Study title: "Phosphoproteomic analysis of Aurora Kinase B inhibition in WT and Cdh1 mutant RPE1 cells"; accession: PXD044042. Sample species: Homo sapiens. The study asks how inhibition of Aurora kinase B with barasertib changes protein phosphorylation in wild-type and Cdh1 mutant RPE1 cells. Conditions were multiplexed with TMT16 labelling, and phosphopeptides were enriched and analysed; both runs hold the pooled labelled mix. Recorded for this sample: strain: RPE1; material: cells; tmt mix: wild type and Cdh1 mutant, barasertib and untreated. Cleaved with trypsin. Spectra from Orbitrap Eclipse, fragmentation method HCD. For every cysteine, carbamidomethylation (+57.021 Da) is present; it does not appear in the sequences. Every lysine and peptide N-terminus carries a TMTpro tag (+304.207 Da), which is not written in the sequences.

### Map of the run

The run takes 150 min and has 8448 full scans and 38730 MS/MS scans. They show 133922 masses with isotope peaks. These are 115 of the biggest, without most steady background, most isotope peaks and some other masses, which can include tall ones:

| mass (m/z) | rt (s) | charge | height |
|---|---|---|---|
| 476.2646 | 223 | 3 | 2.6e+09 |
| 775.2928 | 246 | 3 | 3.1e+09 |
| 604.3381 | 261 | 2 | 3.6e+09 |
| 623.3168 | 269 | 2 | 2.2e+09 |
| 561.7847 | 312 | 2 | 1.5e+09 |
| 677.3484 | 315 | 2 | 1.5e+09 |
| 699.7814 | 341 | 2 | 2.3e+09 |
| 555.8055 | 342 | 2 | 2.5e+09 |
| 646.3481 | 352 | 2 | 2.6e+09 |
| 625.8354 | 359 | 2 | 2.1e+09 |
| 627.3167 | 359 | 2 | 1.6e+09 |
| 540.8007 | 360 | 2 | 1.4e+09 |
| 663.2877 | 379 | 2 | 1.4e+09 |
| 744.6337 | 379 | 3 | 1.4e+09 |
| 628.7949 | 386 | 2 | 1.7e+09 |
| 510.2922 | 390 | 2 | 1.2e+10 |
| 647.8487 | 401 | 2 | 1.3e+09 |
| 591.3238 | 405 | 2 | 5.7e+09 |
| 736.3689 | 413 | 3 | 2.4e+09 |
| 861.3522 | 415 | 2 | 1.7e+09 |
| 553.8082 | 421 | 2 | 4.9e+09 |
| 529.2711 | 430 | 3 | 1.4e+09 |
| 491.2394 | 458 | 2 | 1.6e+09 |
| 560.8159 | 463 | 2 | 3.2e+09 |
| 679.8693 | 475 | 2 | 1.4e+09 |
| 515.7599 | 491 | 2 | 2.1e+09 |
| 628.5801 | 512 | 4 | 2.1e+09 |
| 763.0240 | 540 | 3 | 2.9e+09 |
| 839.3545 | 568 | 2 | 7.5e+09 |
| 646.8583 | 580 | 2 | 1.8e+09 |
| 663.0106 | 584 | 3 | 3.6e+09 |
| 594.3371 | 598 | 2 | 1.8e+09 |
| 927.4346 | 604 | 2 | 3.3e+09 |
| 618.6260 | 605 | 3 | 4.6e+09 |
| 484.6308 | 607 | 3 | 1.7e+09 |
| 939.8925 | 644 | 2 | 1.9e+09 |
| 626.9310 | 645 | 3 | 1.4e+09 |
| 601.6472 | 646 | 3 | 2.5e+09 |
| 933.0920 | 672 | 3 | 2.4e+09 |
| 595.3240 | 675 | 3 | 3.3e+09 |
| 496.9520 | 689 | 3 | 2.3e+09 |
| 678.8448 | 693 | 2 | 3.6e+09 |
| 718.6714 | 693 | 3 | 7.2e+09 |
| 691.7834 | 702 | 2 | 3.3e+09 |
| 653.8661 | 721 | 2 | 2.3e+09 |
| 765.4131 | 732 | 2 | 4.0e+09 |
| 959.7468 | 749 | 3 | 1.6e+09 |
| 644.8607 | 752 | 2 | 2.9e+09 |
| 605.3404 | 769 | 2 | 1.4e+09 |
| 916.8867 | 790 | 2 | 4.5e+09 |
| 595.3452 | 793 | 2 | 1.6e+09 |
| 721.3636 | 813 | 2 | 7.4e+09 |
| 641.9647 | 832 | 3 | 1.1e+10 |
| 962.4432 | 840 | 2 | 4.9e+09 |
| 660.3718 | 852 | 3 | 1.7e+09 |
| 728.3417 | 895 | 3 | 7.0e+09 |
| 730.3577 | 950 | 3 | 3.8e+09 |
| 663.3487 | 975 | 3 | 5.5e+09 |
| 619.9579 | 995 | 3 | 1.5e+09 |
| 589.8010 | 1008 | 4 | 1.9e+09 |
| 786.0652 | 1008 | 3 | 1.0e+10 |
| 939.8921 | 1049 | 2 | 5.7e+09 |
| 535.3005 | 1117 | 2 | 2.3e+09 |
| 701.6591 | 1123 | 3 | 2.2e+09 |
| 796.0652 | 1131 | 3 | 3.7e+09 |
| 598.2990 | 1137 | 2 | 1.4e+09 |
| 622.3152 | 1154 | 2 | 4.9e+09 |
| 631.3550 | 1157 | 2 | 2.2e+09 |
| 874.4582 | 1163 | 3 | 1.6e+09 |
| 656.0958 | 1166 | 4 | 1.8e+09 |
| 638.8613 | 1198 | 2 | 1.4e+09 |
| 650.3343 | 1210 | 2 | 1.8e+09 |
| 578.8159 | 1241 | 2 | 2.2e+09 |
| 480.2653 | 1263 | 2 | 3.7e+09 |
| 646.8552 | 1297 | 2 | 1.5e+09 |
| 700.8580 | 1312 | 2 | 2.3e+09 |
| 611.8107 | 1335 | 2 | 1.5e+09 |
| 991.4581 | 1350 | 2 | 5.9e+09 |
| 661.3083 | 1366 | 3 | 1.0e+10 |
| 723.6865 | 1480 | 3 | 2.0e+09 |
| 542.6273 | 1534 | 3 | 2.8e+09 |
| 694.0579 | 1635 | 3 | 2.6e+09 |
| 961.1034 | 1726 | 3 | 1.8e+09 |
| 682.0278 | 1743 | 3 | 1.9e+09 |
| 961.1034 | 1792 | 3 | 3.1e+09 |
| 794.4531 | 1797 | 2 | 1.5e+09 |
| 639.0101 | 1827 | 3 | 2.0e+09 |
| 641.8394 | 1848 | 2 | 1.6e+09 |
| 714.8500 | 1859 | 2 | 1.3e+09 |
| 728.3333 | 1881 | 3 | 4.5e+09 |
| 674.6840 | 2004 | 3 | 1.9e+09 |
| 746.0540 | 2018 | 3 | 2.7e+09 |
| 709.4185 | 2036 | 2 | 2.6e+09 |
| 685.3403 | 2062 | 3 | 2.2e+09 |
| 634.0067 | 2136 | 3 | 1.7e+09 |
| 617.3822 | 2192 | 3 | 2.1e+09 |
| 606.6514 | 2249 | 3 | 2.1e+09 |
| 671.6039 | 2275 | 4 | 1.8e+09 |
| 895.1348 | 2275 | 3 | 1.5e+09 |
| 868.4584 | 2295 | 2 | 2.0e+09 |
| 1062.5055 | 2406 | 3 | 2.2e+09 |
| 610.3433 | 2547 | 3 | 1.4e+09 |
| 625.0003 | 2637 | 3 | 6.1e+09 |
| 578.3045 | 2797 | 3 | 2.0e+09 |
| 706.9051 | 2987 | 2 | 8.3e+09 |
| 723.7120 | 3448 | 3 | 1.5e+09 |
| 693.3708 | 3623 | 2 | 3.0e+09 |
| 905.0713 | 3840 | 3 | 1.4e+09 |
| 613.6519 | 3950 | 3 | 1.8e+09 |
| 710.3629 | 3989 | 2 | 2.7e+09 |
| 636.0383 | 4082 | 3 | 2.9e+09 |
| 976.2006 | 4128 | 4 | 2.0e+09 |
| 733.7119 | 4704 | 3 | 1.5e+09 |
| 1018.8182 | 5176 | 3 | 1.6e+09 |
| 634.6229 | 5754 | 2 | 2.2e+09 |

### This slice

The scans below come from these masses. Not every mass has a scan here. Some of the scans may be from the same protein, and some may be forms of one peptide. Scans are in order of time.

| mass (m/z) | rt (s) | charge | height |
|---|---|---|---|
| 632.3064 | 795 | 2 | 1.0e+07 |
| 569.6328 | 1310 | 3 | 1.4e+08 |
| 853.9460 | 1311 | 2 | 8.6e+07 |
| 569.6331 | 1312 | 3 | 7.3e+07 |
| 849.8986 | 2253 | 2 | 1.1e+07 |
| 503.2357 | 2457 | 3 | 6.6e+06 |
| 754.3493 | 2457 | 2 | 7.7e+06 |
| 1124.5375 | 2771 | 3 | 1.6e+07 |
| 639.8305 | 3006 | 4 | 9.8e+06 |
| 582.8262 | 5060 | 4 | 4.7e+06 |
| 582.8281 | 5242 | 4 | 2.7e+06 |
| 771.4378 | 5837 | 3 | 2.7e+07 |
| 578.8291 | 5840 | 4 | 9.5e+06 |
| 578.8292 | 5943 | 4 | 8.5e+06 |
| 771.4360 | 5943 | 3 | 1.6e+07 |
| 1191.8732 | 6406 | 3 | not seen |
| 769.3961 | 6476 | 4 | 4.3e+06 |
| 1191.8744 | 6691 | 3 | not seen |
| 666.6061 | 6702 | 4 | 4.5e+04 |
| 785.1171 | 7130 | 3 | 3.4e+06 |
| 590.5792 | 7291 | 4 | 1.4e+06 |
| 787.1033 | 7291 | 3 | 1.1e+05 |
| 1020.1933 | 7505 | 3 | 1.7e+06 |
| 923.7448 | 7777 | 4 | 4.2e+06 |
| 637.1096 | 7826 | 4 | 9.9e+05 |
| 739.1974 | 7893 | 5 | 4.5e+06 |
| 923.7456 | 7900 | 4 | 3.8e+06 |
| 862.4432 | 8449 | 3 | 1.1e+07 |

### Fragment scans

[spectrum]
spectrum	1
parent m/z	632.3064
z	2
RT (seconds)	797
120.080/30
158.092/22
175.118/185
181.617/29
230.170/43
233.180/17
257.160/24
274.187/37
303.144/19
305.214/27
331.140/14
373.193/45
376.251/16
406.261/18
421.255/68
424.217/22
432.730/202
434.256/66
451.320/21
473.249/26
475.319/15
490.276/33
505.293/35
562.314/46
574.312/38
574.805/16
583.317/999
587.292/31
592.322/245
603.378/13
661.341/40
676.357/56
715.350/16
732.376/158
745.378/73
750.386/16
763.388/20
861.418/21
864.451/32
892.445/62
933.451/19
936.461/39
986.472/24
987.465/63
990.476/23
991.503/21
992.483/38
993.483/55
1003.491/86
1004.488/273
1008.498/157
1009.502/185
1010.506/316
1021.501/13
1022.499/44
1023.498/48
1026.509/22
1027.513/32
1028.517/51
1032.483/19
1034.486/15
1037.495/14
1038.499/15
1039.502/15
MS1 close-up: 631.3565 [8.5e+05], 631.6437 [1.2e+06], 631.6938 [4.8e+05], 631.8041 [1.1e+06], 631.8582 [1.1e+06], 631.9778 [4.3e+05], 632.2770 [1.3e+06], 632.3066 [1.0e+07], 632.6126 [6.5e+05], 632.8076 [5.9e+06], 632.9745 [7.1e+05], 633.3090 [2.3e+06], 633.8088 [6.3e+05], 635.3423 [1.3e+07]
Possible sequences:
1. EAGNS[Phospho]FVR, probability 99%
Source protein: 1-phosphatidylinositol 4,5-bisphosphate phosphodiesterase delta-3 (PLCD3, Q8N3E9)
Fragment matches: p-H3PO4++ = 583.317; y1 = 175.118; y7-H3PO4 = 732.376; b5-H3PO4 = 745.378; y3 = 421.255; b1 = 434.256; b6-H3PO4 = 892.445; b4 = 676.357; b3 = 562.314; y6-H3PO4 = 661.341; y2 = 274.187; b2 = 505.293; y4-H3PO4 = 490.276; imm F = 120.080; cleaved tag = 305.214; y2-NH3 = 257.160; y1-NH3 = 158.092; a1 = 406.261

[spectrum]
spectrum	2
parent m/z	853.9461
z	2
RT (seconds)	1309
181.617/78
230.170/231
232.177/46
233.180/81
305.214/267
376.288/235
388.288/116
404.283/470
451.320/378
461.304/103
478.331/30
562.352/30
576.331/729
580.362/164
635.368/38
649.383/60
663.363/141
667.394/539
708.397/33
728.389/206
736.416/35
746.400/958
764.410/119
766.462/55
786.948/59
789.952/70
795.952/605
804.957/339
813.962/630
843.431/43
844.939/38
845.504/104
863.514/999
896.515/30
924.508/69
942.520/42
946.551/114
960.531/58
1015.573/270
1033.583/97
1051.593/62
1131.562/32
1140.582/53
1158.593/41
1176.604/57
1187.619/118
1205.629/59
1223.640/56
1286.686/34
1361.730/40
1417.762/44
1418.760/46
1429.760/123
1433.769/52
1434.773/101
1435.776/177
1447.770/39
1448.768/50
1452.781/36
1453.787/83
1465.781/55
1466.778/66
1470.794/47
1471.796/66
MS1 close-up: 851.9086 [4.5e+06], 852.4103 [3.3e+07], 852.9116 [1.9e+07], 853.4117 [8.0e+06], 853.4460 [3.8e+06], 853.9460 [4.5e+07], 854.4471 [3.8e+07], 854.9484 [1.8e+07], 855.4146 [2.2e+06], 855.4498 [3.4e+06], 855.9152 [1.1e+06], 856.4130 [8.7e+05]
Possible sequences:
1. VGDST[Phospho]PVSEK, probability 99%
Source protein: Golgi reassembly-stacking protein 2 (GORASP2, Q9H8Y8)
Fragment matches: y5 = 863.514; b5-H3PO4 = 746.400; b3 = 576.331; y3 = 667.394; b1 = 404.283; y1 = 451.320; p-H3PO4++ = 804.957; cleaved tag = 305.214; a1 = 376.288; y2 = 580.362; b4 = 663.363; y6-H3PO4 = 946.551; y5-H2O = 845.504; b2 = 461.304; y7-H3PO4 = 1033.583; y3-H2O = 649.383; y9-H3PO4 = 1205.629; y4 = 766.462; b7-H3PO4 = 942.520; b9-H3PO4 = 1158.593; p-H2O++ = 844.939; a4 = 635.368; y7 = 1131.562; y2-H2O = 562.352

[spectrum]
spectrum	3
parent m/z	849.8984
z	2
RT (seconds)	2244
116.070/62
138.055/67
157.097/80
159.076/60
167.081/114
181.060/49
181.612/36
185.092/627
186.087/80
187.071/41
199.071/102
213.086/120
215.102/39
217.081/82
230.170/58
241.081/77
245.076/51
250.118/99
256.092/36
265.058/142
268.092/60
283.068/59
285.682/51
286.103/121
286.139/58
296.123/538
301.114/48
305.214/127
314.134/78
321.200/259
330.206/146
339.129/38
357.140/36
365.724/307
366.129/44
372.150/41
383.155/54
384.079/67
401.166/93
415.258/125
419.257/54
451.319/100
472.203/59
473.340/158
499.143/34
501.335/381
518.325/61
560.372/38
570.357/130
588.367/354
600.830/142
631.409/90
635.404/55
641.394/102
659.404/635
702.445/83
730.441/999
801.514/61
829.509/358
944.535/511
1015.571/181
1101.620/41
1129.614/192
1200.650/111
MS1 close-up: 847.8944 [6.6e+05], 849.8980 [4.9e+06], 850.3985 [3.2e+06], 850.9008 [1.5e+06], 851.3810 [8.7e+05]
Possible sequences:
1. PVSAAVDANASES[Phospho]P, probability 99%
Source protein: Golgi reassembly-stacking protein 2 (GORASP2, Q9H8Y8)
Fragment matches: b5 = 730.441; b4 = 659.404; y2-H3PO4 = 185.092; b7 = 944.535; b2 = 501.335; b6 = 829.509; b3 = 588.367; b9 = 1129.614; b8 = 1015.571; a2 = 473.340; y2-H2O = 265.058; b3-H2O = 570.357; cleaved tag = 305.214; b10 = 1200.650; b4-H2O = 641.394; SE-H2O internal = 199.071; y4-H3PO4 = 401.166; a4 = 631.409; a5 = 702.445; SE internal = 217.081; AN internal = 186.087; y3-H3PO4 = 314.134; SES[Phospho] internal = 384.079; y1 = 116.070; a6 = 801.514; SA internal = 159.076; y5-H3PO4 = 472.203; y2 = 283.068; AVD internal = 286.139; DAN internal = 301.114; DANA internal = 372.150; a9 = 1101.620; DA internal = 187.071; VD internal = 215.102; a3 = 560.372; y4 = 499.143

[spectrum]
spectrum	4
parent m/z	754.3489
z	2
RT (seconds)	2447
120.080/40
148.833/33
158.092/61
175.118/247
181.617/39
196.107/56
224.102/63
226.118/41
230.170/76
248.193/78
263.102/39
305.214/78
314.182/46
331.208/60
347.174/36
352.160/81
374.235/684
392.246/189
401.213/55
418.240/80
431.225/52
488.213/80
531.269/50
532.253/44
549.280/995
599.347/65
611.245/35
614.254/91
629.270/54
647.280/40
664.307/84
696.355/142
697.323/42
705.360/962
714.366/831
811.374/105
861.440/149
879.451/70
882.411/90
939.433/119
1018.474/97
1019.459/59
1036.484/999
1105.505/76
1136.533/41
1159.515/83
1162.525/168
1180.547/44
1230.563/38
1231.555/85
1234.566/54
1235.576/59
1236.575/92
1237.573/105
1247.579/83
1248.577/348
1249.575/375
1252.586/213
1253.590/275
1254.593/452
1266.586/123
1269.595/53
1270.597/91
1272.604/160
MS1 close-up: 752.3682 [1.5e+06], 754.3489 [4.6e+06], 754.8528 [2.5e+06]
Possible sequences:
1. S[Phospho]PGAFDMSGVR, probability 99%
Source protein: Epsin-1 (EPN1, Q9Y6I3)
Fragment matches: y10 = 1036.484; y5 = 549.280; p-H3PO4++ = 705.360; y1 = 175.118; b6-H3PO4 = 861.440; y9 = 939.433; y7 = 811.374; y10-H2O = 1018.474; y8 = 882.411; y6 = 664.307; PGAFD internal = 488.213; y4 = 418.240; cleaved tag = 305.214; b4-H3PO4 = 599.347; y1-NH3 = 158.092; y3 = 331.208; y10-NH3 = 1019.459; y4-NH3 = 401.213; y5-H2O = 531.269; y3-NH3 = 314.182; y5-NH3 = 532.253; b4 = 697.323; b9-H3PO4 = 1136.533; PGA internal = 226.118; y6-NH3 = 647.280; imm F = 120.080; FD internal = 263.102

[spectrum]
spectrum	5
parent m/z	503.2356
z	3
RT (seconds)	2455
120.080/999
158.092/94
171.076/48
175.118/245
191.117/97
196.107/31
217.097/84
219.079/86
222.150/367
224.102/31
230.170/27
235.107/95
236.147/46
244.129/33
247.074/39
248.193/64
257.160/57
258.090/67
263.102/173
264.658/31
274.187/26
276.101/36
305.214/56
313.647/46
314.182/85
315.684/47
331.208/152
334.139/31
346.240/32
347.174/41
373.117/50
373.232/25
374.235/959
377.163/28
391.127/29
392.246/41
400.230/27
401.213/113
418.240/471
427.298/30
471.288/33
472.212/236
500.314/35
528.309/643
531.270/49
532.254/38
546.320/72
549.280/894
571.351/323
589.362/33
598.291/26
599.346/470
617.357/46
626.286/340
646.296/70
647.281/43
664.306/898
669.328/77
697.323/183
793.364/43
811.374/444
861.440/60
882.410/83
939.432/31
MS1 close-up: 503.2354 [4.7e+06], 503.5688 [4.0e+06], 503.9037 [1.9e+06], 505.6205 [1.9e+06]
The same neutral mass as scan 4, in a different charge state and at about the same time. Recurring here: that scan's y1, y3, y4, y5, y6, y7, y8 and y9.
Possible sequences:
1. S[Phospho]PGAFDMSGVR, probability 99%
Source protein: Epsin-1 (EPN1, Q9Y6I3)
Fragment matches: imm F = 120.080; y6 = 664.306; y5 = 549.280; b3-H3PO4 = 528.309; y4 = 418.240; b4-H3PO4 = 599.346; y7 = 811.374; b3 = 626.286; y1 = 175.118; b1 = 472.212; b4 = 697.323; FD internal = 263.102; y3 = 331.208; y4-NH3 = 401.213; FD-CO internal = 235.107; y1-NH3 = 158.092; MS internal = 219.079; y3-NH3 = 314.182; y8 = 882.410; a4 = 669.328; y6-H2O = 646.296; MSG-H2O internal = 258.090; b6-H3PO4 = 861.440; y2-NH3 = 257.160; cleaved tag = 305.214; y5-H2O = 531.270; y7-H2O = 793.364; y6-NH3 = 647.281; DM internal = 247.074; y5-NH3 = 532.254; MSG internal = 276.101; SGV internal = 244.129; b2-H3PO4 = 471.288; y9 = 939.432; AFD internal = 334.139; DMSG internal = 391.127; y4-H2O = 400.230; a3 = 598.291; y2 = 274.187

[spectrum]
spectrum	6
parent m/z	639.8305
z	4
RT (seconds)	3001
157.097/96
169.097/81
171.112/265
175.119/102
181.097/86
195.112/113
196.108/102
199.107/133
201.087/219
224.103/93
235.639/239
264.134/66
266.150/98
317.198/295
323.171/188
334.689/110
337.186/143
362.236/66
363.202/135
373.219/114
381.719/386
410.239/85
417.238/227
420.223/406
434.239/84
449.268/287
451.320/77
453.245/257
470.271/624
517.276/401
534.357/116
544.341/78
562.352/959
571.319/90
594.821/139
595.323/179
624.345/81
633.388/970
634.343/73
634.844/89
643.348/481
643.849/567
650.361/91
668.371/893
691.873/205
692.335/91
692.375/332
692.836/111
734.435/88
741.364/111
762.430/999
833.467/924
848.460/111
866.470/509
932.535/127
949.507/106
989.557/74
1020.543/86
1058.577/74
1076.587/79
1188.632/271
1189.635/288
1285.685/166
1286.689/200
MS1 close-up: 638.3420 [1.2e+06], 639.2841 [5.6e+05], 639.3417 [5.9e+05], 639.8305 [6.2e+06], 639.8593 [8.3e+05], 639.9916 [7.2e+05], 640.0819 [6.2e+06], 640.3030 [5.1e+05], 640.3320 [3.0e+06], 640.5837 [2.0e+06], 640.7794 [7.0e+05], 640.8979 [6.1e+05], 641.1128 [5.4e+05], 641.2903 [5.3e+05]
Possible sequences:
1. GSLAEAVGSPPPAAT[Phospho]PTPTPPTR, probability 98%
Source protein: Epsin-1 (EPN1, Q9Y6I3)
Fragment matches: b5 = 762.430; b4 = 633.388; b3 = 562.352; b6 = 833.467; y6 = 668.371; y4 = 470.271; y13-H3PO4++ isotope = 643.849; y8 = 866.470; y13-H3PO4++ = 643.348; y14-H3PO4++ isotope = 692.375; y12-H3PO4 isotope = 1189.635; b2 = 449.268; y12-H3PO4 = 1188.632; AV internal = 171.112; y4-NH3 = 453.245; y4++ = 235.639; AE internal = 201.087; y14-H3PO4++ = 691.873; y13-H3PO4 isotope = 1286.689; y12-H3PO4++ isotope = 595.323; y13-H3PO4 = 1285.685; PPAA internal = 337.186; y12-H3PO4++ = 594.821; PPPA internal = 363.202; PT internal = 199.107; b7 = 932.535; a3 = 534.357; y3 = 373.219; PP internal = 195.112; y8-H2O = 848.460; y13++ isotope = 692.836; y6++ = 334.689; y9-H3PO4 = 949.507; y1 = 175.119; PPA internal = 266.150; VG internal = 157.097; y13++ = 692.335; y6-H2O = 650.361; y5 = 571.319; a5 = 734.435; PT-H2O internal = 181.097; y10-H3PO4 = 1020.543; PPPAA internal = 434.239; PA internal = 169.097; b9 = 1076.587; b3-H2O = 544.341; b8 = 989.557; b9-H2O = 1058.577; b1 = 362.236

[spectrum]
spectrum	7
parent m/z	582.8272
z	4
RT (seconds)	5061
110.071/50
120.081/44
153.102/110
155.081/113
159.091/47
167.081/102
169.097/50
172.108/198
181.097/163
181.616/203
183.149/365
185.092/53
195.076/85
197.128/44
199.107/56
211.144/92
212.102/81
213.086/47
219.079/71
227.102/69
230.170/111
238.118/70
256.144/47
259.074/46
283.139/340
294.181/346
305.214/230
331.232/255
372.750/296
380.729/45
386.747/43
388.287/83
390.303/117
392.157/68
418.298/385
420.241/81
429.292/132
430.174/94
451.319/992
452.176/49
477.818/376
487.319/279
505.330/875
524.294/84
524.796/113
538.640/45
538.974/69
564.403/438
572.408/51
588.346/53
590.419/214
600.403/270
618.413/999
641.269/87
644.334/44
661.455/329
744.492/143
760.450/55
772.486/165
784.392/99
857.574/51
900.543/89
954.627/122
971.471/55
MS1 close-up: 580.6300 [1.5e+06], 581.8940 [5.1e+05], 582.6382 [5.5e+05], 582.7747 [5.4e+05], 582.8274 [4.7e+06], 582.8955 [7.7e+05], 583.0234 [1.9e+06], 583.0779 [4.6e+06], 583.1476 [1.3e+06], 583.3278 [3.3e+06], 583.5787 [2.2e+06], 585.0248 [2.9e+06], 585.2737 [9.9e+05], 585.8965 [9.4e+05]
Possible sequences:
1. ISLPGQM[Oxidation]AGTPIT[Phospho]PLK, probability 99%
Source protein: Golgi reassembly-stacking protein 2 (GORASP2, Q9H8Y8)
Fragment matches: b3 = 618.413; y1 = 451.319; b2 = 505.330; y2 = 564.403; b1 = 418.298; y6-H3PO4++ = 477.818; LP-CO internal = 183.149; PGQ internal = 283.139; y3 = 661.455; y4-H3PO4++ = 372.750; b2-H2O = 487.319; b3-H2O = 600.403; y3++ = 331.232; cleaved tag = 305.214; a3 = 590.419; b5 = 772.486; TP-H2O internal = 181.097; y4-H3PO4 = 744.492; y5-H3PO4++ = 429.292; y6-H3PO4 = 954.627; a1 = 390.303; PG internal = 155.081; PGQM[Oxidation] internal = 430.174; LP internal = 211.144; b6 = 900.543; M[Oxidation]A internal = 219.079; PIT[Phospho] internal = 392.157; TP internal = 199.107; y5-H3PO4 = 857.574

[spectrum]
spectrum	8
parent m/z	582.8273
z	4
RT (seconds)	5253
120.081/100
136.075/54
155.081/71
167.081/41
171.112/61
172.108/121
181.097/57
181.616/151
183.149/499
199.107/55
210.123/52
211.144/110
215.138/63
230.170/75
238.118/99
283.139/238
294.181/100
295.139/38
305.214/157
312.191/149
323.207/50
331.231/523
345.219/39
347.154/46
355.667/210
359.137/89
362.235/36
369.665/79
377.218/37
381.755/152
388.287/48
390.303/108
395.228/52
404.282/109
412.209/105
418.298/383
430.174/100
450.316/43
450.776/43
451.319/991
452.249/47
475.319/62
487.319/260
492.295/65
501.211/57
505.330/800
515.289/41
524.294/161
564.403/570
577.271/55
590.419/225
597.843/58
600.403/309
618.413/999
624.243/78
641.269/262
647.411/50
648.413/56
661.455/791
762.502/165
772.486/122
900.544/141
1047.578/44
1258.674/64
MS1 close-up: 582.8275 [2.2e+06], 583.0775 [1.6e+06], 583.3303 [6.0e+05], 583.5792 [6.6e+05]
The same precursor as scan 7, but 3 min later. A modification may sit on another residue here, which would move the fragments between the two sites. Shared peaks include scan 7's b2, b3, b5, b6, y1, y2, y3 and y3++.
Possible sequences:
1. ISLPGQM[Oxidation]AGT[Phospho]PITPLK, probability 99%
Source protein: Golgi reassembly-stacking protein 2 (GORASP2, Q9H8Y8)
Fragment matches: b3 = 618.413; y1 = 451.319; b2 = 505.330; y3 = 661.455; y2 = 564.403; y3++ = 331.231; LP-CO internal = 183.149; b1 = 418.298; b3-H2O = 600.403; b2-H2O = 487.319; PGQ internal = 283.139; a3 = 590.419; y4 = 762.502; cleaved tag = 305.214; y4++ = 381.755; PIT internal = 312.191; b6 = 900.544; b5 = 772.486; LP internal = 211.144; a1 = 390.303; PIT-H2O internal = 294.181; PGQM[Oxidation] internal = 430.174; PG internal = 155.081; b10-H3PO4 = 1258.674; IT internal = 215.138; TP-CO internal = 171.112; PGQM[Oxidation]A internal = 501.211; TP-H2O internal = 181.097; TP internal = 199.107; b7 = 1047.578

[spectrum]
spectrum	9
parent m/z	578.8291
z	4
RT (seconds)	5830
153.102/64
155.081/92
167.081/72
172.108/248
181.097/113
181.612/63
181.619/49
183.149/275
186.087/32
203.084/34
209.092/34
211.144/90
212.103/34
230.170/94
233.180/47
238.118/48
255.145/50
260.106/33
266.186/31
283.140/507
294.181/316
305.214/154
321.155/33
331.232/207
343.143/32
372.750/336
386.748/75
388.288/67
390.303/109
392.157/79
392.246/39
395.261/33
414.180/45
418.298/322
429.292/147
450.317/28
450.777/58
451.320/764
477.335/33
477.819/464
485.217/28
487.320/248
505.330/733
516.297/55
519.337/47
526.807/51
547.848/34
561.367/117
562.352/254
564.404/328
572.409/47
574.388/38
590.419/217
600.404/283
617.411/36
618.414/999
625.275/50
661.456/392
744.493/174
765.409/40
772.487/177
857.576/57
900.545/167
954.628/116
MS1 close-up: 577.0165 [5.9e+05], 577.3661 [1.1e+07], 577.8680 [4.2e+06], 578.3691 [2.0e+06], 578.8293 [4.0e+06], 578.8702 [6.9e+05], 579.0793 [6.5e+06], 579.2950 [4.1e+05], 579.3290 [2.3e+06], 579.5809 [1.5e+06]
Compared with scan 7, the neutral mass is about 15.99 Da lighter. Shared peaks include that scan's b2, b3, b5, b6, y1, y2, y3 and y3++.
Possible sequences:
1. ISLPGQMAGTPIT[Phospho]PLK, probability 99%
Source protein: Golgi reassembly-stacking protein 2 (GORASP2, Q9H8Y8)
Fragment matches: b3 = 618.414; y1 = 451.320; b2 = 505.330; PGQ internal = 283.140; y6-H3PO4++ = 477.819; y3 = 661.456; y4-H3PO4++ = 372.750; y2 = 564.404; b1 = 418.298; b3-H2O = 600.404; LP-CO internal = 183.149; b2-H2O = 487.320; a3 = 590.419; y3++ = 331.232; b5 = 772.487; y4-H3PO4 = 744.493; b6 = 900.545; cleaved tag = 305.214; y5-H3PO4++ = 429.292; y6-H3PO4 = 954.628; a1 = 390.303; PG internal = 155.081; LP internal = 211.144; PIT[Phospho] internal = 392.157; y5-H3PO4 = 857.576; y6++ = 526.807; PGQM internal = 414.180; MA internal = 203.084; QM internal = 260.106; a2 = 477.335; GQ internal = 186.087; PGQMA internal = 485.217

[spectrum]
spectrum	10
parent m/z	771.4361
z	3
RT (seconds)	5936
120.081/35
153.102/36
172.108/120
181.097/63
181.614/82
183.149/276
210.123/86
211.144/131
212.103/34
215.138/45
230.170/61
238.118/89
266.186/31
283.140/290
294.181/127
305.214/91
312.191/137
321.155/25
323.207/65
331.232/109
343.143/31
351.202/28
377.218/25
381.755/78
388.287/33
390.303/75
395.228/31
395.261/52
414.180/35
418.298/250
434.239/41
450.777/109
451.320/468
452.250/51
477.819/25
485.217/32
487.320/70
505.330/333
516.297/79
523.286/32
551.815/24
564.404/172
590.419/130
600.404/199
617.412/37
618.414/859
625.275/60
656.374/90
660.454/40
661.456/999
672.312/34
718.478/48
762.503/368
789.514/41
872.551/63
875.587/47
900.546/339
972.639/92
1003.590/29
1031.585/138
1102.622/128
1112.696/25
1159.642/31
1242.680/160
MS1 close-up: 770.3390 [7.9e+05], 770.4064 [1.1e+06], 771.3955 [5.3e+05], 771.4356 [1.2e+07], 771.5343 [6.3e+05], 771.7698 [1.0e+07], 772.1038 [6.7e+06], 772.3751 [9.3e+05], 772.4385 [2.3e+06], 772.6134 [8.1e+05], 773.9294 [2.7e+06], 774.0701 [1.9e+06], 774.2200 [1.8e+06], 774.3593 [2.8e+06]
Same neutral mass as scan 9, in a different charge state, but 2 min later. A modification may sit on another residue here, which would move the fragments between the two sites. The peaks in common include that scan's b1, b2, b3, b6, y1, y2, y3 and y3++.
Possible sequences:
1. ISLPGQMAGT[Phospho]PITPLK, probability 99%
Source protein: Golgi reassembly-stacking protein 2 (GORASP2, Q9H8Y8)
Fragment matches: y3 = 661.456; b3 = 618.414; y1 = 451.320; y4 = 762.503; b6 = 900.546; b2 = 505.330; PGQ internal = 283.140; LP-CO internal = 183.149; b1 = 418.298; b3-H2O = 600.404; y2 = 564.404; b10-H3PO4 = 1242.680; b7 = 1031.585; PIT internal = 312.191; LP internal = 211.144; a3 = 590.419; b8 = 1102.622; PIT-H2O internal = 294.181; y3++ = 331.232; y6 = 972.639; cleaved tag = 305.214; y4++ = 381.755; a1 = 390.303; b2-H2O = 487.320; a6 = 872.551; y5 = 875.587; IT internal = 215.138; PGQM internal = 414.180; PGQMA internal = 485.217; b9 = 1159.642; a7 = 1003.590; y6-H2O++ = 477.819; y8-H3PO4 = 1112.696

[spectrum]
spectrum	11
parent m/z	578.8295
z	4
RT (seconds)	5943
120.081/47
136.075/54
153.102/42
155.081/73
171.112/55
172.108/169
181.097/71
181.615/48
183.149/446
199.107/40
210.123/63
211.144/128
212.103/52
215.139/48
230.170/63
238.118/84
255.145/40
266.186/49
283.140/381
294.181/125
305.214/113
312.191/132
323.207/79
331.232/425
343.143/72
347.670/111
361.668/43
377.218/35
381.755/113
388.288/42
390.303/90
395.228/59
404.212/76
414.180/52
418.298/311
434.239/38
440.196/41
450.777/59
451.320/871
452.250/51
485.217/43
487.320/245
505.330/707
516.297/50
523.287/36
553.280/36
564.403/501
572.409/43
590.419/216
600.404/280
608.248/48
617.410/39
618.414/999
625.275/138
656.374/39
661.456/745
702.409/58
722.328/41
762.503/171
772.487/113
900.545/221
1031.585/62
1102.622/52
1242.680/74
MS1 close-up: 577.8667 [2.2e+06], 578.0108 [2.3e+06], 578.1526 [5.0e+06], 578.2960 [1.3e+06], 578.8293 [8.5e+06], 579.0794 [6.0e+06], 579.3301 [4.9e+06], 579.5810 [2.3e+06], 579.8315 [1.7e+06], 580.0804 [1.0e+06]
The same precursor as scan 9, but 2 min later. A modification may sit on another residue here, which would move the fragments between the two sites. Recurring here: scan 9's b2, b3, b5, b6, y1, y2, y3 and y3++.
Possible sequences:
1. ISLPGQMAGT[Phospho]PITPLK, probability 99%
Source protein: Golgi reassembly-stacking protein 2 (GORASP2, Q9H8Y8)
Fragment matches: b3 = 618.414; y1 = 451.320; y3 = 661.456; b2 = 505.330; y2 = 564.403; LP-CO internal = 183.149; y3++ = 331.232; PGQ internal = 283.140; b1 = 418.298; b3-H2O = 600.404; b2-H2O = 487.320; b6 = 900.545; a3 = 590.419; y4 = 762.503; PIT internal = 312.191; LP internal = 211.144; PIT-H2O internal = 294.181; y4++ = 381.755; b5 = 772.487; cleaved tag = 305.214; a1 = 390.303; b10-H3PO4 = 1242.680; PG internal = 155.081; TP-H2O internal = 181.097; b7 = 1031.585; TP-CO internal = 171.112; b8 = 1102.622; PGQM internal = 414.180; IT internal = 215.139; PGQMA internal = 485.217; TP internal = 199.107

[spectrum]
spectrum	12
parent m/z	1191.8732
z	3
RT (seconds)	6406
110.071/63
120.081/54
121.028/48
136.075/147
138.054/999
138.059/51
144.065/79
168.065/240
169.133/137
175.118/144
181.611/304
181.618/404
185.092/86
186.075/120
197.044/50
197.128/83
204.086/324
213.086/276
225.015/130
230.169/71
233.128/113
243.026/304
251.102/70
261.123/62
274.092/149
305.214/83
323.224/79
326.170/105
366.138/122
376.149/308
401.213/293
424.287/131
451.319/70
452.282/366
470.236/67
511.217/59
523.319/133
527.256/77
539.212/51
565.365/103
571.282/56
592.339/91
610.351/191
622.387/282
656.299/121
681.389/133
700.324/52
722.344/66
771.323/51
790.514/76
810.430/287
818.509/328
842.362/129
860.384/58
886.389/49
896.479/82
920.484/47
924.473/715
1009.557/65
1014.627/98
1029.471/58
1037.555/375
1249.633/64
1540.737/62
Possible sequences:
1. FASAENIPDLPYDYSSSLESVADETS[Phospho]PER, probability 95%
Source protein: Biotin--protein ligase (HLCS, P50747)
Fragment matches: b6 = 924.473; b7 = 1037.555; b1 = 452.282; PYD internal = 376.149; y3 = 401.213; b5 = 810.430; b3 = 610.351; imm Y = 136.075; y1 = 175.118; b4 = 681.389; b2 = 523.319; a1 = 424.287; IPD internal = 326.170; b3-H2O = 592.339; cleaved tag = 305.214; a6 = 896.479; y4-H3PO4 = 470.236; a7 = 1009.557; b9 = 1249.633; y5-H3PO4 = 571.282; imm F = 120.081; y6-H3PO4 = 700.324; PYDY internal = 539.212; y8-H3PO4 = 886.389

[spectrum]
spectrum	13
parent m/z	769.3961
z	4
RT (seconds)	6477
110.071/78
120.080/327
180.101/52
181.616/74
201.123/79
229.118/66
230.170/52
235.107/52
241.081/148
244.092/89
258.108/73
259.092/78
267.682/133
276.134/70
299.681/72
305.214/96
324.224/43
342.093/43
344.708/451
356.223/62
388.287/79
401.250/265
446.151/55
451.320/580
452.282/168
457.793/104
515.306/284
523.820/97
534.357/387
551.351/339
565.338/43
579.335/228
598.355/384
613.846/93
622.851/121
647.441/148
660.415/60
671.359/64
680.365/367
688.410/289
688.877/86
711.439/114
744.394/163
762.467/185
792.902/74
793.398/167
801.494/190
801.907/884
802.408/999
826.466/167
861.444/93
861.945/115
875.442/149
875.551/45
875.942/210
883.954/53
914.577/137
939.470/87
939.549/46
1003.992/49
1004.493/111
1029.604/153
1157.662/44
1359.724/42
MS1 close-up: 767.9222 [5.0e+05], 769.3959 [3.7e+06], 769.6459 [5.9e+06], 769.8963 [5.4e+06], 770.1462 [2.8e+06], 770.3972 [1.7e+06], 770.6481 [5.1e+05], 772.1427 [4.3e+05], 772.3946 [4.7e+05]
Possible sequences:
1. FVHLLDQSDQDFQEELDLM[Oxidation]K, probability 99%
Source protein: Ras GTPase-activating-like protein IQGAP1 (IQGAP1, P46940)
Fragment matches: b11++ isotope = 802.408; b11++ = 801.907; y1 = 451.320; b3++ = 344.708; y2-CH4SO = 534.357; y2 = 598.355; b9++ = 680.365; b2 = 551.351; imm F = 120.080; b3 = 688.410; b6++ = 515.306; b4++ = 401.250; b7++ = 579.335; b12++ isotope = 875.942; b4 = 801.494; y4-CH4SO = 762.467; b1 = 452.282; b11-NH3++ = 793.398; y4 = 826.466; b10++ = 744.394; b6 = 1029.604; b12++ = 875.442; EE-H2O internal = 241.081; y3-CH4SO = 647.441; b5 = 914.577; y2-CH4SO++ = 267.682; b8++ = 622.851; y3 = 711.439; b14++ isotope = 1004.493; b5++ = 457.793; cleaved tag = 305.214; b8-H2O++ = 613.846; DQ internal = 244.092; b13++ = 939.470; LD-CO internal = 201.123; imm H = 110.071; EE internal = 259.092; b11-H2O++ = 792.902; QE internal = 258.108; y2++ = 299.681; FQ internal = 276.134; LD internal = 229.118; b9-H2O++ = 671.359; y3++ = 356.223; a3 = 660.415; DQSD internal = 446.151; b14++ = 1003.992; y5 = 939.549; y5-CH4SO = 875.551; b7 = 1157.662; y3-CH4SO++ = 324.224; b9 = 1359.724

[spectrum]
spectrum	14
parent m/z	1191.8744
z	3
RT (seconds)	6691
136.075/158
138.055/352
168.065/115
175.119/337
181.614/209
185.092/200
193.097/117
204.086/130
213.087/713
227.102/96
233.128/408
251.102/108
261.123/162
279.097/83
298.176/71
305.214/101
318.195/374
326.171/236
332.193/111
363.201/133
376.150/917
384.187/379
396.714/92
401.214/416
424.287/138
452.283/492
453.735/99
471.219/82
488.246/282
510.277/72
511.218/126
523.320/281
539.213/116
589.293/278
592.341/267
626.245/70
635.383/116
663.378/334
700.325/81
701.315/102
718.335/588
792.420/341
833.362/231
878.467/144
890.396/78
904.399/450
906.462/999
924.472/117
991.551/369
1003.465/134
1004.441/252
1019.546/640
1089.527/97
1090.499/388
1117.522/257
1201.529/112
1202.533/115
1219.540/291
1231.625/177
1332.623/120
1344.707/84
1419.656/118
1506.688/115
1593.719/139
The same precursor as scan 12, but 5 min later. A modification may sit on another residue here, which would move the fragments between the two sites. Shared peaks include that scan's b1, b2, y1 and y3.
Possible sequences:
1. FAS[Phospho]AENIPDLPYDYSSSLESVADETSPER, probability 99%
Source protein: Biotin--protein ligase (HLCS, P50747)
Fragment matches: b6-H3PO4 = 906.462; PYD internal = 376.150; PD internal = 213.087; b7-H3PO4 = 1019.546; y6 = 718.335; b1 = 452.283; y8 = 904.399; y3 = 401.214; PY-CO internal = 233.128; y10 = 1090.499; y3-NH3 = 384.187; b5-H3PO4 = 792.420; y1 = 175.119; b4-H3PO4 = 663.378; y11 = 1219.540; y4 = 488.246; b2 = 523.320; y5 = 589.293; b3-H3PO4 = 592.341; b7 = 1117.522; b6 = 1004.441; IPD internal = 326.171; y7 = 833.362; SP internal = 185.092; b9-H3PO4 = 1231.625; PY internal = 261.123; imm Y = 136.075; y15 = 1593.719; a1 = 424.287; y9 = 1003.465; y12 = 1332.623; y13 = 1419.656; PYDY internal = 539.213; y14 = 1506.688; y11-H2O isotope = 1202.533; y11-H2O = 1201.529; YS internal = 251.102; y6-NH3 = 701.315; cleaved tag = 305.214; a7 = 1089.527; PE internal = 227.102; b10-H3PO4 = 1344.707; YD internal = 279.097; y4-NH3 = 471.219; y6-H2O = 700.325; b5 = 890.396; PYDYS internal = 626.245

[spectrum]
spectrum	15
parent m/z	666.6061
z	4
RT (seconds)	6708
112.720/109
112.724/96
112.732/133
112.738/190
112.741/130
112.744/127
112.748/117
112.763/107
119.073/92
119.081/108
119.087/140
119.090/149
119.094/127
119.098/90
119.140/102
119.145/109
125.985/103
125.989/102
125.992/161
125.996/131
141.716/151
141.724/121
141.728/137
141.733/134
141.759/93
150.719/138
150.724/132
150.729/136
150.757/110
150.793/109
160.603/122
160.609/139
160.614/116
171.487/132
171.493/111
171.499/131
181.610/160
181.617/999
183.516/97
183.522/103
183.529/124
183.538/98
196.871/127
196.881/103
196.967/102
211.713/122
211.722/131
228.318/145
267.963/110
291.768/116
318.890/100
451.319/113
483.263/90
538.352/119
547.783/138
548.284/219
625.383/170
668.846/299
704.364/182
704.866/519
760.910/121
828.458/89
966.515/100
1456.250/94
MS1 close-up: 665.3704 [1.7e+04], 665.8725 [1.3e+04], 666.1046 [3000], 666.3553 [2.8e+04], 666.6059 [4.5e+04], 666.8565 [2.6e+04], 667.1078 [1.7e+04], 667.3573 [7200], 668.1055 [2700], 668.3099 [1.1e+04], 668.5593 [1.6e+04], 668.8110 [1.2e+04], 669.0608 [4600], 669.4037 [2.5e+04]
Possible sequences: unassigned

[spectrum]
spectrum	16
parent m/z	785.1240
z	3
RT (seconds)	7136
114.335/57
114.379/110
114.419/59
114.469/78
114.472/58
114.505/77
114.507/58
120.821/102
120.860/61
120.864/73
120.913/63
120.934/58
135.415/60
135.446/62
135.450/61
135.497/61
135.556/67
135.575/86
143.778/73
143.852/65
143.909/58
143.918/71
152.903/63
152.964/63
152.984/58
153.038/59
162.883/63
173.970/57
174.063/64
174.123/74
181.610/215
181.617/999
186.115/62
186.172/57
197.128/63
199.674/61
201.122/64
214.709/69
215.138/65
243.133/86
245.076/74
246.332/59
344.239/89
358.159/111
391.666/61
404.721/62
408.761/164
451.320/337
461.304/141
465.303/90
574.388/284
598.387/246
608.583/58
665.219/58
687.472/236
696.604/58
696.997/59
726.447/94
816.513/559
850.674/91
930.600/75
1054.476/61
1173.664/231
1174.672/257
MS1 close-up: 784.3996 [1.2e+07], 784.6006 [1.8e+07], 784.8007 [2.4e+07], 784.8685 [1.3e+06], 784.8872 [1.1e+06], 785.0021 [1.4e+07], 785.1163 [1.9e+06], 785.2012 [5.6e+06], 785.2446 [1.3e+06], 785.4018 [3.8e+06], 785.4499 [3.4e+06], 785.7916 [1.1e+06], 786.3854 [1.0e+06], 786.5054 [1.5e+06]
Possible sequences:
1. GVLLEIEDLQVNQFK, probability 99%
Source protein: Ras GTPase-activating-like protein IQGAP1 (IQGAP1, P46940)
Fragment matches: b5 = 816.513; y1 = 451.320; b3 = 574.388; b8 isotope = 1174.672; y2 = 598.387; b4 = 687.472; b8 = 1173.664; b2 = 461.304; IED internal = 358.159; y3 = 726.447

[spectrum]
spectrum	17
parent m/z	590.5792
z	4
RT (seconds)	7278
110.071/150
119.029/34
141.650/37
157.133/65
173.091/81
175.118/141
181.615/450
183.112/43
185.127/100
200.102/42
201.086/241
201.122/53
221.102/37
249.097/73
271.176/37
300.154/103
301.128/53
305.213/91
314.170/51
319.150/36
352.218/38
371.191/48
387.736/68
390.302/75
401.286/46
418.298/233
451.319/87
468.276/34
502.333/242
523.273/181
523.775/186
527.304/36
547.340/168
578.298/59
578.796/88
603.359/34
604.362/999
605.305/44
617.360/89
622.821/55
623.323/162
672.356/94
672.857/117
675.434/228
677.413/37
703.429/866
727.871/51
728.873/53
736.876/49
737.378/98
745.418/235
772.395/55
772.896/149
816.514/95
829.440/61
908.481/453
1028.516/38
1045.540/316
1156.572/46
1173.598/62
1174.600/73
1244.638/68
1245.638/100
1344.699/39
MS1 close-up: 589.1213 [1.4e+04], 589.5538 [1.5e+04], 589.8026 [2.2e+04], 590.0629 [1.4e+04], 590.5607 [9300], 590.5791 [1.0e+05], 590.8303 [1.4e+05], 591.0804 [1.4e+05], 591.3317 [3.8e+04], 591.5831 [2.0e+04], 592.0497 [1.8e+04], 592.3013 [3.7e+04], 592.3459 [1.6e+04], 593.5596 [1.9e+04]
Possible sequences:
1. LEGVLAEVAQHYQDTLIR, probability 99%
Source protein: Ras GTPase-activating-like protein IQGAP1 (IQGAP1, P46940)
Fragment matches: b3 = 604.362; b4 = 703.429; y7 = 908.481; y8 = 1045.540; y4 = 502.333; AE internal = 201.086; y6 = 745.418; b1 = 418.298; a4 = 675.434; y8++ isotope = 523.775; y8++ = 523.273; b2 = 547.340; imm H = 110.071; y1 = 175.118; y11++ isotope = 672.857; AEV internal = 300.154; LA internal = 185.127; y10 isotope = 1245.638; b5 = 816.514; y11++ = 672.356; cleaved tag = 305.213; y5 = 617.360; AE-CO internal = 173.091; a1 = 390.302; y9 isotope = 1174.600; y10 = 1244.638; LA-CO internal = 157.133; y9 = 1173.598; y9-H2O++ = 578.298; y10++ = 622.821; y13++ = 772.395; HY internal = 301.128; LAE internal = 314.170; y12-H2O++ = 727.871; y12++ = 736.876; AEVA internal = 371.191; y3 = 401.286; y9-NH3 = 1156.572; AQ internal = 200.102; y8-NH3 = 1028.516; y2-NH3 = 271.176

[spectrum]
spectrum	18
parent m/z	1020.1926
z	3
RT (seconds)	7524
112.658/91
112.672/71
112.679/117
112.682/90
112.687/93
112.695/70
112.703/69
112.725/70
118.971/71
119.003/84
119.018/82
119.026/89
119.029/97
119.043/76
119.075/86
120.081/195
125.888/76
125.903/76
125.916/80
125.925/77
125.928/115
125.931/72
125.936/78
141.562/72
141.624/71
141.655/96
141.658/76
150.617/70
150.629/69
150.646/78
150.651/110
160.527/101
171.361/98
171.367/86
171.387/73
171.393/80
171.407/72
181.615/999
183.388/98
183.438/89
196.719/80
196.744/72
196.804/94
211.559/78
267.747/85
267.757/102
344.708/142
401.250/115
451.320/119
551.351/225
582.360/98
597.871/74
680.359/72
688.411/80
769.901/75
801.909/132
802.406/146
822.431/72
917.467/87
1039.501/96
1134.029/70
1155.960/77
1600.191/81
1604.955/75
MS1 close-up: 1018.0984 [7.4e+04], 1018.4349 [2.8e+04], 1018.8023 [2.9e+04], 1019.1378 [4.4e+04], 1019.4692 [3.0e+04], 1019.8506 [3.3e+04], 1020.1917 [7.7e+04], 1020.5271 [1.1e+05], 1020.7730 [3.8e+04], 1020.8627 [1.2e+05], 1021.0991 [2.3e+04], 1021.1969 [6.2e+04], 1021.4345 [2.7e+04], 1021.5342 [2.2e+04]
Relative to scan 13, the neutral mass is about 16.00 Da lighter. Shared peaks include that scan's b2, b3, b3++, b4++, b9++, b11++ and y1. Shifted by that mass: that scan's y2 to 582.360.
Possible sequences:
1. FVHLLDQSDQDFQEELDLMK, probability 90%
Source protein: Ras GTPase-activating-like protein IQGAP1 (IQGAP1, P46940)
Fragment matches: b2 = 551.351; imm F = 120.081; b11++ isotope = 802.406; b3++ = 344.708; b11++ = 801.909; y1 = 451.320; b4++ = 401.250; y2 = 582.360; b3 = 688.411; b9++ = 680.359

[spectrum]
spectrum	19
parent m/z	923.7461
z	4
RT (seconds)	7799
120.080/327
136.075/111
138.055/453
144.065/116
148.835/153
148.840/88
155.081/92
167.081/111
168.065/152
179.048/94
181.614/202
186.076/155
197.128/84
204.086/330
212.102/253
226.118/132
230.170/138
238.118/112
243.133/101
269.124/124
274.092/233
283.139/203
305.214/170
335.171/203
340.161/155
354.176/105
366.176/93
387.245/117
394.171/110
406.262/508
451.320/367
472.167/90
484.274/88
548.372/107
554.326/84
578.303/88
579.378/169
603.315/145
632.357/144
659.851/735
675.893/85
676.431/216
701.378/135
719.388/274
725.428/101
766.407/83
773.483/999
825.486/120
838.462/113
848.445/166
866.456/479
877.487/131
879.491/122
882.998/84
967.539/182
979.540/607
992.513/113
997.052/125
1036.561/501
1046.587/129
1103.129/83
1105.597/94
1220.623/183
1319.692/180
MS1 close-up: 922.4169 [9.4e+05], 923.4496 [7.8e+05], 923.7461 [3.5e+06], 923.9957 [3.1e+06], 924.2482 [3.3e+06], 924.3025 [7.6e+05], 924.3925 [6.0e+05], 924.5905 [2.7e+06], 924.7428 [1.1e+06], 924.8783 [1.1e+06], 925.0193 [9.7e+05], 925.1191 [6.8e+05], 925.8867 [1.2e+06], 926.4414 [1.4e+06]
Possible sequences:
1. TPESFLGPNAALVDLDSLVSRPGPT[Phospho]PPGAK, probability 95%
Source protein: Epsin-1 (EPN1, Q9Y6I3)
Fragment matches: y5 = 773.483; b6 = 979.540; b1 = 406.262; b7 = 1036.561; b5 = 866.456; y1 = 451.320; imm F = 120.080; b4 = 719.388; PN internal = 212.102; y4 = 676.431; PNA internal = 283.139; y23-H2O++ = 1319.692; cleaved tag = 305.214; y3 = 579.378; b5-H2O = 848.445; GPNA internal = 340.161; y9++ = 603.315; b3 = 632.357; b4-H2O = 701.378; PGA internal = 226.118; y18-H3PO4++ = 1046.587; y17-H3PO4++ = 997.052; GPN internal = 269.124; y14-H3PO4++ = 825.486; y5++ = 387.245; a5 = 838.462; PNAA internal = 354.176; y12-H3PO4++ = 725.428; GP internal = 155.081; y11-H3PO4++ = 675.893; y15-H3PO4++ = 882.998; y9-H3PO4++ = 554.326; y19-H3PO4++ = 1103.129

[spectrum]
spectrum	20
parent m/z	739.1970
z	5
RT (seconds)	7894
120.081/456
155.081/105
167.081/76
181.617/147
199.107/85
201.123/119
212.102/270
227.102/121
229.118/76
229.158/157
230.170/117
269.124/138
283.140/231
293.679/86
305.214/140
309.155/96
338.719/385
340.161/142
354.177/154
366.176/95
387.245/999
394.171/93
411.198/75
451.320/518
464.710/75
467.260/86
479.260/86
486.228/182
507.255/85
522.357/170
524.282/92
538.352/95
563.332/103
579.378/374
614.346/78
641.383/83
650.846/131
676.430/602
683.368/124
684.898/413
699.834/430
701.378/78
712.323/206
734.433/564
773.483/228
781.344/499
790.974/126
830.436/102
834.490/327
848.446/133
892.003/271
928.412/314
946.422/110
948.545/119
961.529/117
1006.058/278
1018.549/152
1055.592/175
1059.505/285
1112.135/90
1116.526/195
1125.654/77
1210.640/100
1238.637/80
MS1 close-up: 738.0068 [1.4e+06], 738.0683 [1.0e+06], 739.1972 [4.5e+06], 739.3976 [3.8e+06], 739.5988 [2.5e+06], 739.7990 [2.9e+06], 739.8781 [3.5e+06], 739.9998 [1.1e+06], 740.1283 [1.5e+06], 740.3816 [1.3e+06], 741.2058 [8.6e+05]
The same neutral mass as scan 19, at another charge, but 2 min later. A modification may sit on another residue here, which would move the fragments between the two sites. Recurring here: that scan's y1, y3, y4, y5 and y5++.
Possible sequences:
1. T[Phospho]PESFLGPNAALVDLDSLVSRPGPTPPGAK, probability 99%
Source protein: Epsin-1 (EPN1, Q9Y6I3)
Fragment matches: y5++ = 387.245; y4 = 676.430; y12++ = 734.433; y1 = 451.320; b4-H2O = 781.344; imm F = 120.081; y11++ = 684.898; y4++ = 338.719; y3 = 579.378; y14++ = 834.490; b5-H2O = 928.412; b6 = 1059.505; y17++ = 1006.058; y15++ = 892.003; PN internal = 212.102; PNA internal = 283.140; y5 = 773.483; b3 = 712.323; b7 = 1116.526; b1 = 486.228; y18++ = 1055.592; y2 = 522.357; PNAA internal = 354.177; b7-H3PO4 = 1018.549; GPNA internal = 340.161; cleaved tag = 305.214; GPN internal = 269.124; b5-H3PO4 = 848.446; y13++ = 790.974; PE internal = 227.102; SL internal = 201.123; y16++ = 948.545; b6-H3PO4 = 961.529; b5 = 946.422; GP internal = 155.081; y9++ = 563.332; y19++ = 1112.135; PNAAL internal = 467.260; PT internal = 199.107; y10++ = 641.383; b4-H3PO4 = 701.378; b3-H3PO4 = 614.346; y9 = 1125.654; DL internal = 229.118

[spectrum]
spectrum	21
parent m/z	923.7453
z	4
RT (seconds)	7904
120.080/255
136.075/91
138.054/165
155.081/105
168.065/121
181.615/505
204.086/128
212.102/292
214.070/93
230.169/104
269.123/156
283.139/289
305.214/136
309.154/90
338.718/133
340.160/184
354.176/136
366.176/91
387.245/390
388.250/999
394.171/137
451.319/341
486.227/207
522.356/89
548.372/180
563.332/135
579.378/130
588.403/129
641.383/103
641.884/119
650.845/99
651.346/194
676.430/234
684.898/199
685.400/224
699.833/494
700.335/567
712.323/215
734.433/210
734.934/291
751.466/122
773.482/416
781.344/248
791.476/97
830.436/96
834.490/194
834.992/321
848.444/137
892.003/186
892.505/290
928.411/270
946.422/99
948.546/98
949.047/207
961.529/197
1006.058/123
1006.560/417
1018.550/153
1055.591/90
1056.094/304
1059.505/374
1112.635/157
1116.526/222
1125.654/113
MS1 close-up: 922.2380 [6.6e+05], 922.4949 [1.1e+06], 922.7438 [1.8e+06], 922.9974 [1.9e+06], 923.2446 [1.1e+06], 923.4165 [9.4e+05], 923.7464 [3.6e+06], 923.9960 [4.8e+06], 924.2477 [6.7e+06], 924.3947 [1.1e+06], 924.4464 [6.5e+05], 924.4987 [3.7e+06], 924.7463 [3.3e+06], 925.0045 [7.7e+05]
Same precursor as scan 19, but 2 min later. A modification may sit on another residue here, which would move the fragments between the two sites. Recurring here: that scan's y1, y3, y4, y5 and y5++.
Possible sequences:
1. T[Phospho]PESFLGPNAALVDLDSLVSRPGPTPPGAK, probability 99%
Source protein: Epsin-1 (EPN1, Q9Y6I3)
Fragment matches: y5 = 773.482; y5++ = 387.245; b6 = 1059.505; y1 = 451.319; y14++ isotope = 834.992; PN internal = 212.102; y12++ isotope = 734.934; y15++ isotope = 892.505; PNA internal = 283.139; b5-H2O = 928.411; imm F = 120.080; b4-H2O = 781.344; y4 = 676.430; y11++ isotope = 685.400; b7 = 1116.526; b3 = 712.323; y12++ = 734.433; b1 = 486.227; y16++ isotope = 949.047; y11++ = 684.898; b6-H3PO4 = 961.529; y14++ = 834.490; y15++ = 892.003; GPNA internal = 340.160; GPN internal = 269.123; b7-H3PO4 = 1018.550; b5-H3PO4 = 848.444; cleaved tag = 305.214; PNAA internal = 354.176; y9++ = 563.332; y4++ = 338.718; y3 = 579.378; y17++ = 1006.058; y10++ isotope = 641.884; y9 = 1125.654; GP internal = 155.081; y10++ = 641.383; b5 = 946.422; y16++ = 948.546; y18++ = 1055.591; y2 = 522.356

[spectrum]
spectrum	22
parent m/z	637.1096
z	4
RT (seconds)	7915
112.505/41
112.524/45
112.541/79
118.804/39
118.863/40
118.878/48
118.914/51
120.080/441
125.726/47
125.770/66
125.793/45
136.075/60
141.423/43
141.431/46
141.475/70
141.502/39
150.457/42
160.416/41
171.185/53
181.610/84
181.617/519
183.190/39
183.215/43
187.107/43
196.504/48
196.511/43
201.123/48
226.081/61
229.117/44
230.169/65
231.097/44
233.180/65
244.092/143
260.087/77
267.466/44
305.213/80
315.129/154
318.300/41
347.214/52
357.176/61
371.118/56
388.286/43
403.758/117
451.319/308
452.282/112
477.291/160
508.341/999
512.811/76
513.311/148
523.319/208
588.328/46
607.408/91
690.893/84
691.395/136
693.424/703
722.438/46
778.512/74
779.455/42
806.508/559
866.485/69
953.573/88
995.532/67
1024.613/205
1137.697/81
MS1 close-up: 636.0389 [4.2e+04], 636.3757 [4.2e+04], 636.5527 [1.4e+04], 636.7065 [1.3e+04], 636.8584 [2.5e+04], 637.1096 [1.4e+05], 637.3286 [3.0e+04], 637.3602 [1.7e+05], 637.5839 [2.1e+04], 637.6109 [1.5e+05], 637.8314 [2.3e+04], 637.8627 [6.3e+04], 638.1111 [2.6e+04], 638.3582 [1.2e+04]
Possible sequences:
1. FALGIFAINEAVESGDVGK, probability 99%
Source protein: Ras GTPase-activating-like protein IQGAP1 (IQGAP1, P46940)
Fragment matches: y2 = 508.341; b4 = 693.424; b5 = 806.508; imm F = 120.080; y1 = 451.319; b2 = 523.319; b7 = 1024.613; NEA internal = 315.129; NE internal = 244.092; b1 = 452.282; y3 = 607.408; b6 = 953.573; b8 = 1137.697; cleaved tag = 305.213; SGD internal = 260.087; a5 = 778.512; y6 = 866.485; y7 = 995.532; INE internal = 357.176; NE-H2O internal = 226.081; VE-CO internal = 201.123; y4 = 722.438; VE internal = 229.117; y5 = 779.455

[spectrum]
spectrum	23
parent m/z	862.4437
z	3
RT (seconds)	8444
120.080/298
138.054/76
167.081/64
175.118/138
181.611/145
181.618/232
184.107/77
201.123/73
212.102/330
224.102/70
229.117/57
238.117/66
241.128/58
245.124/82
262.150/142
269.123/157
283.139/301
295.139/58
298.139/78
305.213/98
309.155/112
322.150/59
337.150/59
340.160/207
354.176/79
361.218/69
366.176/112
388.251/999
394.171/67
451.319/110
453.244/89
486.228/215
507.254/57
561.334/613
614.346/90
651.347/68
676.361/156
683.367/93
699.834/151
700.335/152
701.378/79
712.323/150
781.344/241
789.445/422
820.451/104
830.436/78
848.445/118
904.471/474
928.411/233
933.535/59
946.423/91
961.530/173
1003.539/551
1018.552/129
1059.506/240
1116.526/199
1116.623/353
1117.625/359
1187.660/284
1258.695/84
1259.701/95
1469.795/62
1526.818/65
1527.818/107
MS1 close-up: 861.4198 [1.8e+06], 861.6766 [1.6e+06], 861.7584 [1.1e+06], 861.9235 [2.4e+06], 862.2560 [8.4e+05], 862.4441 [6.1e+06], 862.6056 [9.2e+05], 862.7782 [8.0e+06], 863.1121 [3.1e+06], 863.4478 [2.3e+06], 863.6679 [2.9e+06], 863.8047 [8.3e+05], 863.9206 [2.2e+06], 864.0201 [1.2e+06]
Compared with scan 20, the neutral mass is about 1106.64 Da lighter. The peaks in common include scan 20's b1, b3, b5, b6 and b7.
Possible sequences:
1. T[Phospho]PESFLGPNAALVDLDSLVSR, probability 99%
Source protein: Epsin-1 (EPN1, Q9Y6I3)
Fragment matches: y5 = 561.334; y9 = 1003.539; y8 = 904.471; y7 = 789.445; y10 isotope = 1117.625; y10 = 1116.623; PN internal = 212.102; PNA internal = 283.139; imm F = 120.080; y11 = 1187.660; b4-H2O = 781.344; b6 = 1059.506; b5-H2O = 928.411; b1 = 486.228; GPNA internal = 340.160; b7 = 1116.526; b6-H3PO4 = 961.530; GPN internal = 269.123; y6 = 676.361; b3 = 712.323; y2 = 262.150; y1 = 175.118; b7-H3PO4 = 1018.552; b5-H3PO4 = 848.445; y15 isotope = 1527.818; y16++ = 820.451; cleaved tag = 305.213; y12 isotope = 1259.701; b5 = 946.423; b3-H3PO4 = 614.346; y12 = 1258.695; y2-NH3 = 245.124; PNAA internal = 354.176; b4-H3PO4 = 701.378; PN-CO internal = 184.107; SL internal = 201.123; y3 = 361.218; y15 = 1526.818; y14 = 1469.795; DL internal = 229.117

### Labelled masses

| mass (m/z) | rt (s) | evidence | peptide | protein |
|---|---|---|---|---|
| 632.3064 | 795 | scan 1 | EAGNS[Phospho]FVR | PLCD3 |
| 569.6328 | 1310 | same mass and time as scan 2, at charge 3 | VGDST[Phospho]PVSEK | GORASP2 |
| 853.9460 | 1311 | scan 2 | VGDST[Phospho]PVSEK | GORASP2 |
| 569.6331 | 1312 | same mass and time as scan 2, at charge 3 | VGDST[Phospho]PVSEK | GORASP2 |
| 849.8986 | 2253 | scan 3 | PVSAAVDANASES[Phospho]P | GORASP2 |
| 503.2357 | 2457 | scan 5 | S[Phospho]PGAFDMSGVR | EPN1 |
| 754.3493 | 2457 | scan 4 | S[Phospho]PGAFDMSGVR | EPN1 |
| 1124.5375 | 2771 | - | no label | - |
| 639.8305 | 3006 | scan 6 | GSLAEAVGSPPPAAT[Phospho]PTPTPPTR | EPN1 |
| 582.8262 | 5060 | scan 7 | ISLPGQM[Oxidation]AGTPIT[Phospho]PLK | GORASP2 |
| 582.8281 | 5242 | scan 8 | ISLPGQM[Oxidation]AGT[Phospho]PITPLK | GORASP2 |
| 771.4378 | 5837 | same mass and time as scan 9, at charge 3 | ISLPGQMAGTPIT[Phospho]PLK | GORASP2 |
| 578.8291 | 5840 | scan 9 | ISLPGQMAGTPIT[Phospho]PLK | GORASP2 |
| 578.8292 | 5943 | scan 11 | ISLPGQMAGT[Phospho]PITPLK | GORASP2 |
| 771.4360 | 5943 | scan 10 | ISLPGQMAGT[Phospho]PITPLK | GORASP2 |
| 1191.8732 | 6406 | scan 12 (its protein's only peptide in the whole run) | FASAENIPDLPYDYSSSLESVADETS[Phospho]PER | HLCS (rests on one peptide) |
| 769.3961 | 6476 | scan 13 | FVHLLDQSDQDFQEELDLM[Oxidation]K | IQGAP1 |
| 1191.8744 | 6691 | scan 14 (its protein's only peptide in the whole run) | FAS[Phospho]AENIPDLPYDYSSSLESVADETSPER | HLCS (rests on one peptide) |
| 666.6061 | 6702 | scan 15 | no label | - |
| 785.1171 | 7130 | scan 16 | GVLLEIEDLQVNQFK | IQGAP1 |
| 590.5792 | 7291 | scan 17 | LEGVLAEVAQHYQDTLIR | IQGAP1 |
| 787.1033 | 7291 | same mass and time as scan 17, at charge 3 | LEGVLAEVAQHYQDTLIR | IQGAP1 |
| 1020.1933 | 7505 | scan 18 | FVHLLDQSDQDFQEELDLMK | IQGAP1 |
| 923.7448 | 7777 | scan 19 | TPESFLGPNAALVDLDSLVSRPGPT[Phospho]PPGAK | EPN1 |
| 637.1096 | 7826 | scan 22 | FALGIFAINEAVESGDVGK | IQGAP1 |
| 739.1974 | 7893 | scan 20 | T[Phospho]PESFLGPNAALVDLDSLVSRPGPTPPGAK | EPN1 |
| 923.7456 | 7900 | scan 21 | T[Phospho]PESFLGPNAALVDLDSLVSRPGPTPPGAK | EPN1 |
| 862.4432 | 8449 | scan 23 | T[Phospho]PESFLGPNAALVDLDSLVSR | EPN1 |

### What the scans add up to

- Scans 2, 3, 7, 8, 9, 10 and 11: 3 peptides of Golgi reassembly-stacking protein 2 (GORASP2, Q9H8Y8). These scans cover residues 213-228 and 429-452 of its 452 residues.
- Scans 4, 5, 6, 19, 20, 21 and 23: 4 peptides of Epsin-1 (EPN1, Q9Y6I3). These scans cover residues 435-468 and 470-499 of its 576 residues.
- Scans 13, 16, 17, 18 and 22: 4 peptides of Ras GTPase-activating-like protein IQGAP1 (IQGAP1, P46940). These scans cover residues 568-585, 623-641, 872-891 and 1572-1586 of its 1657 residues.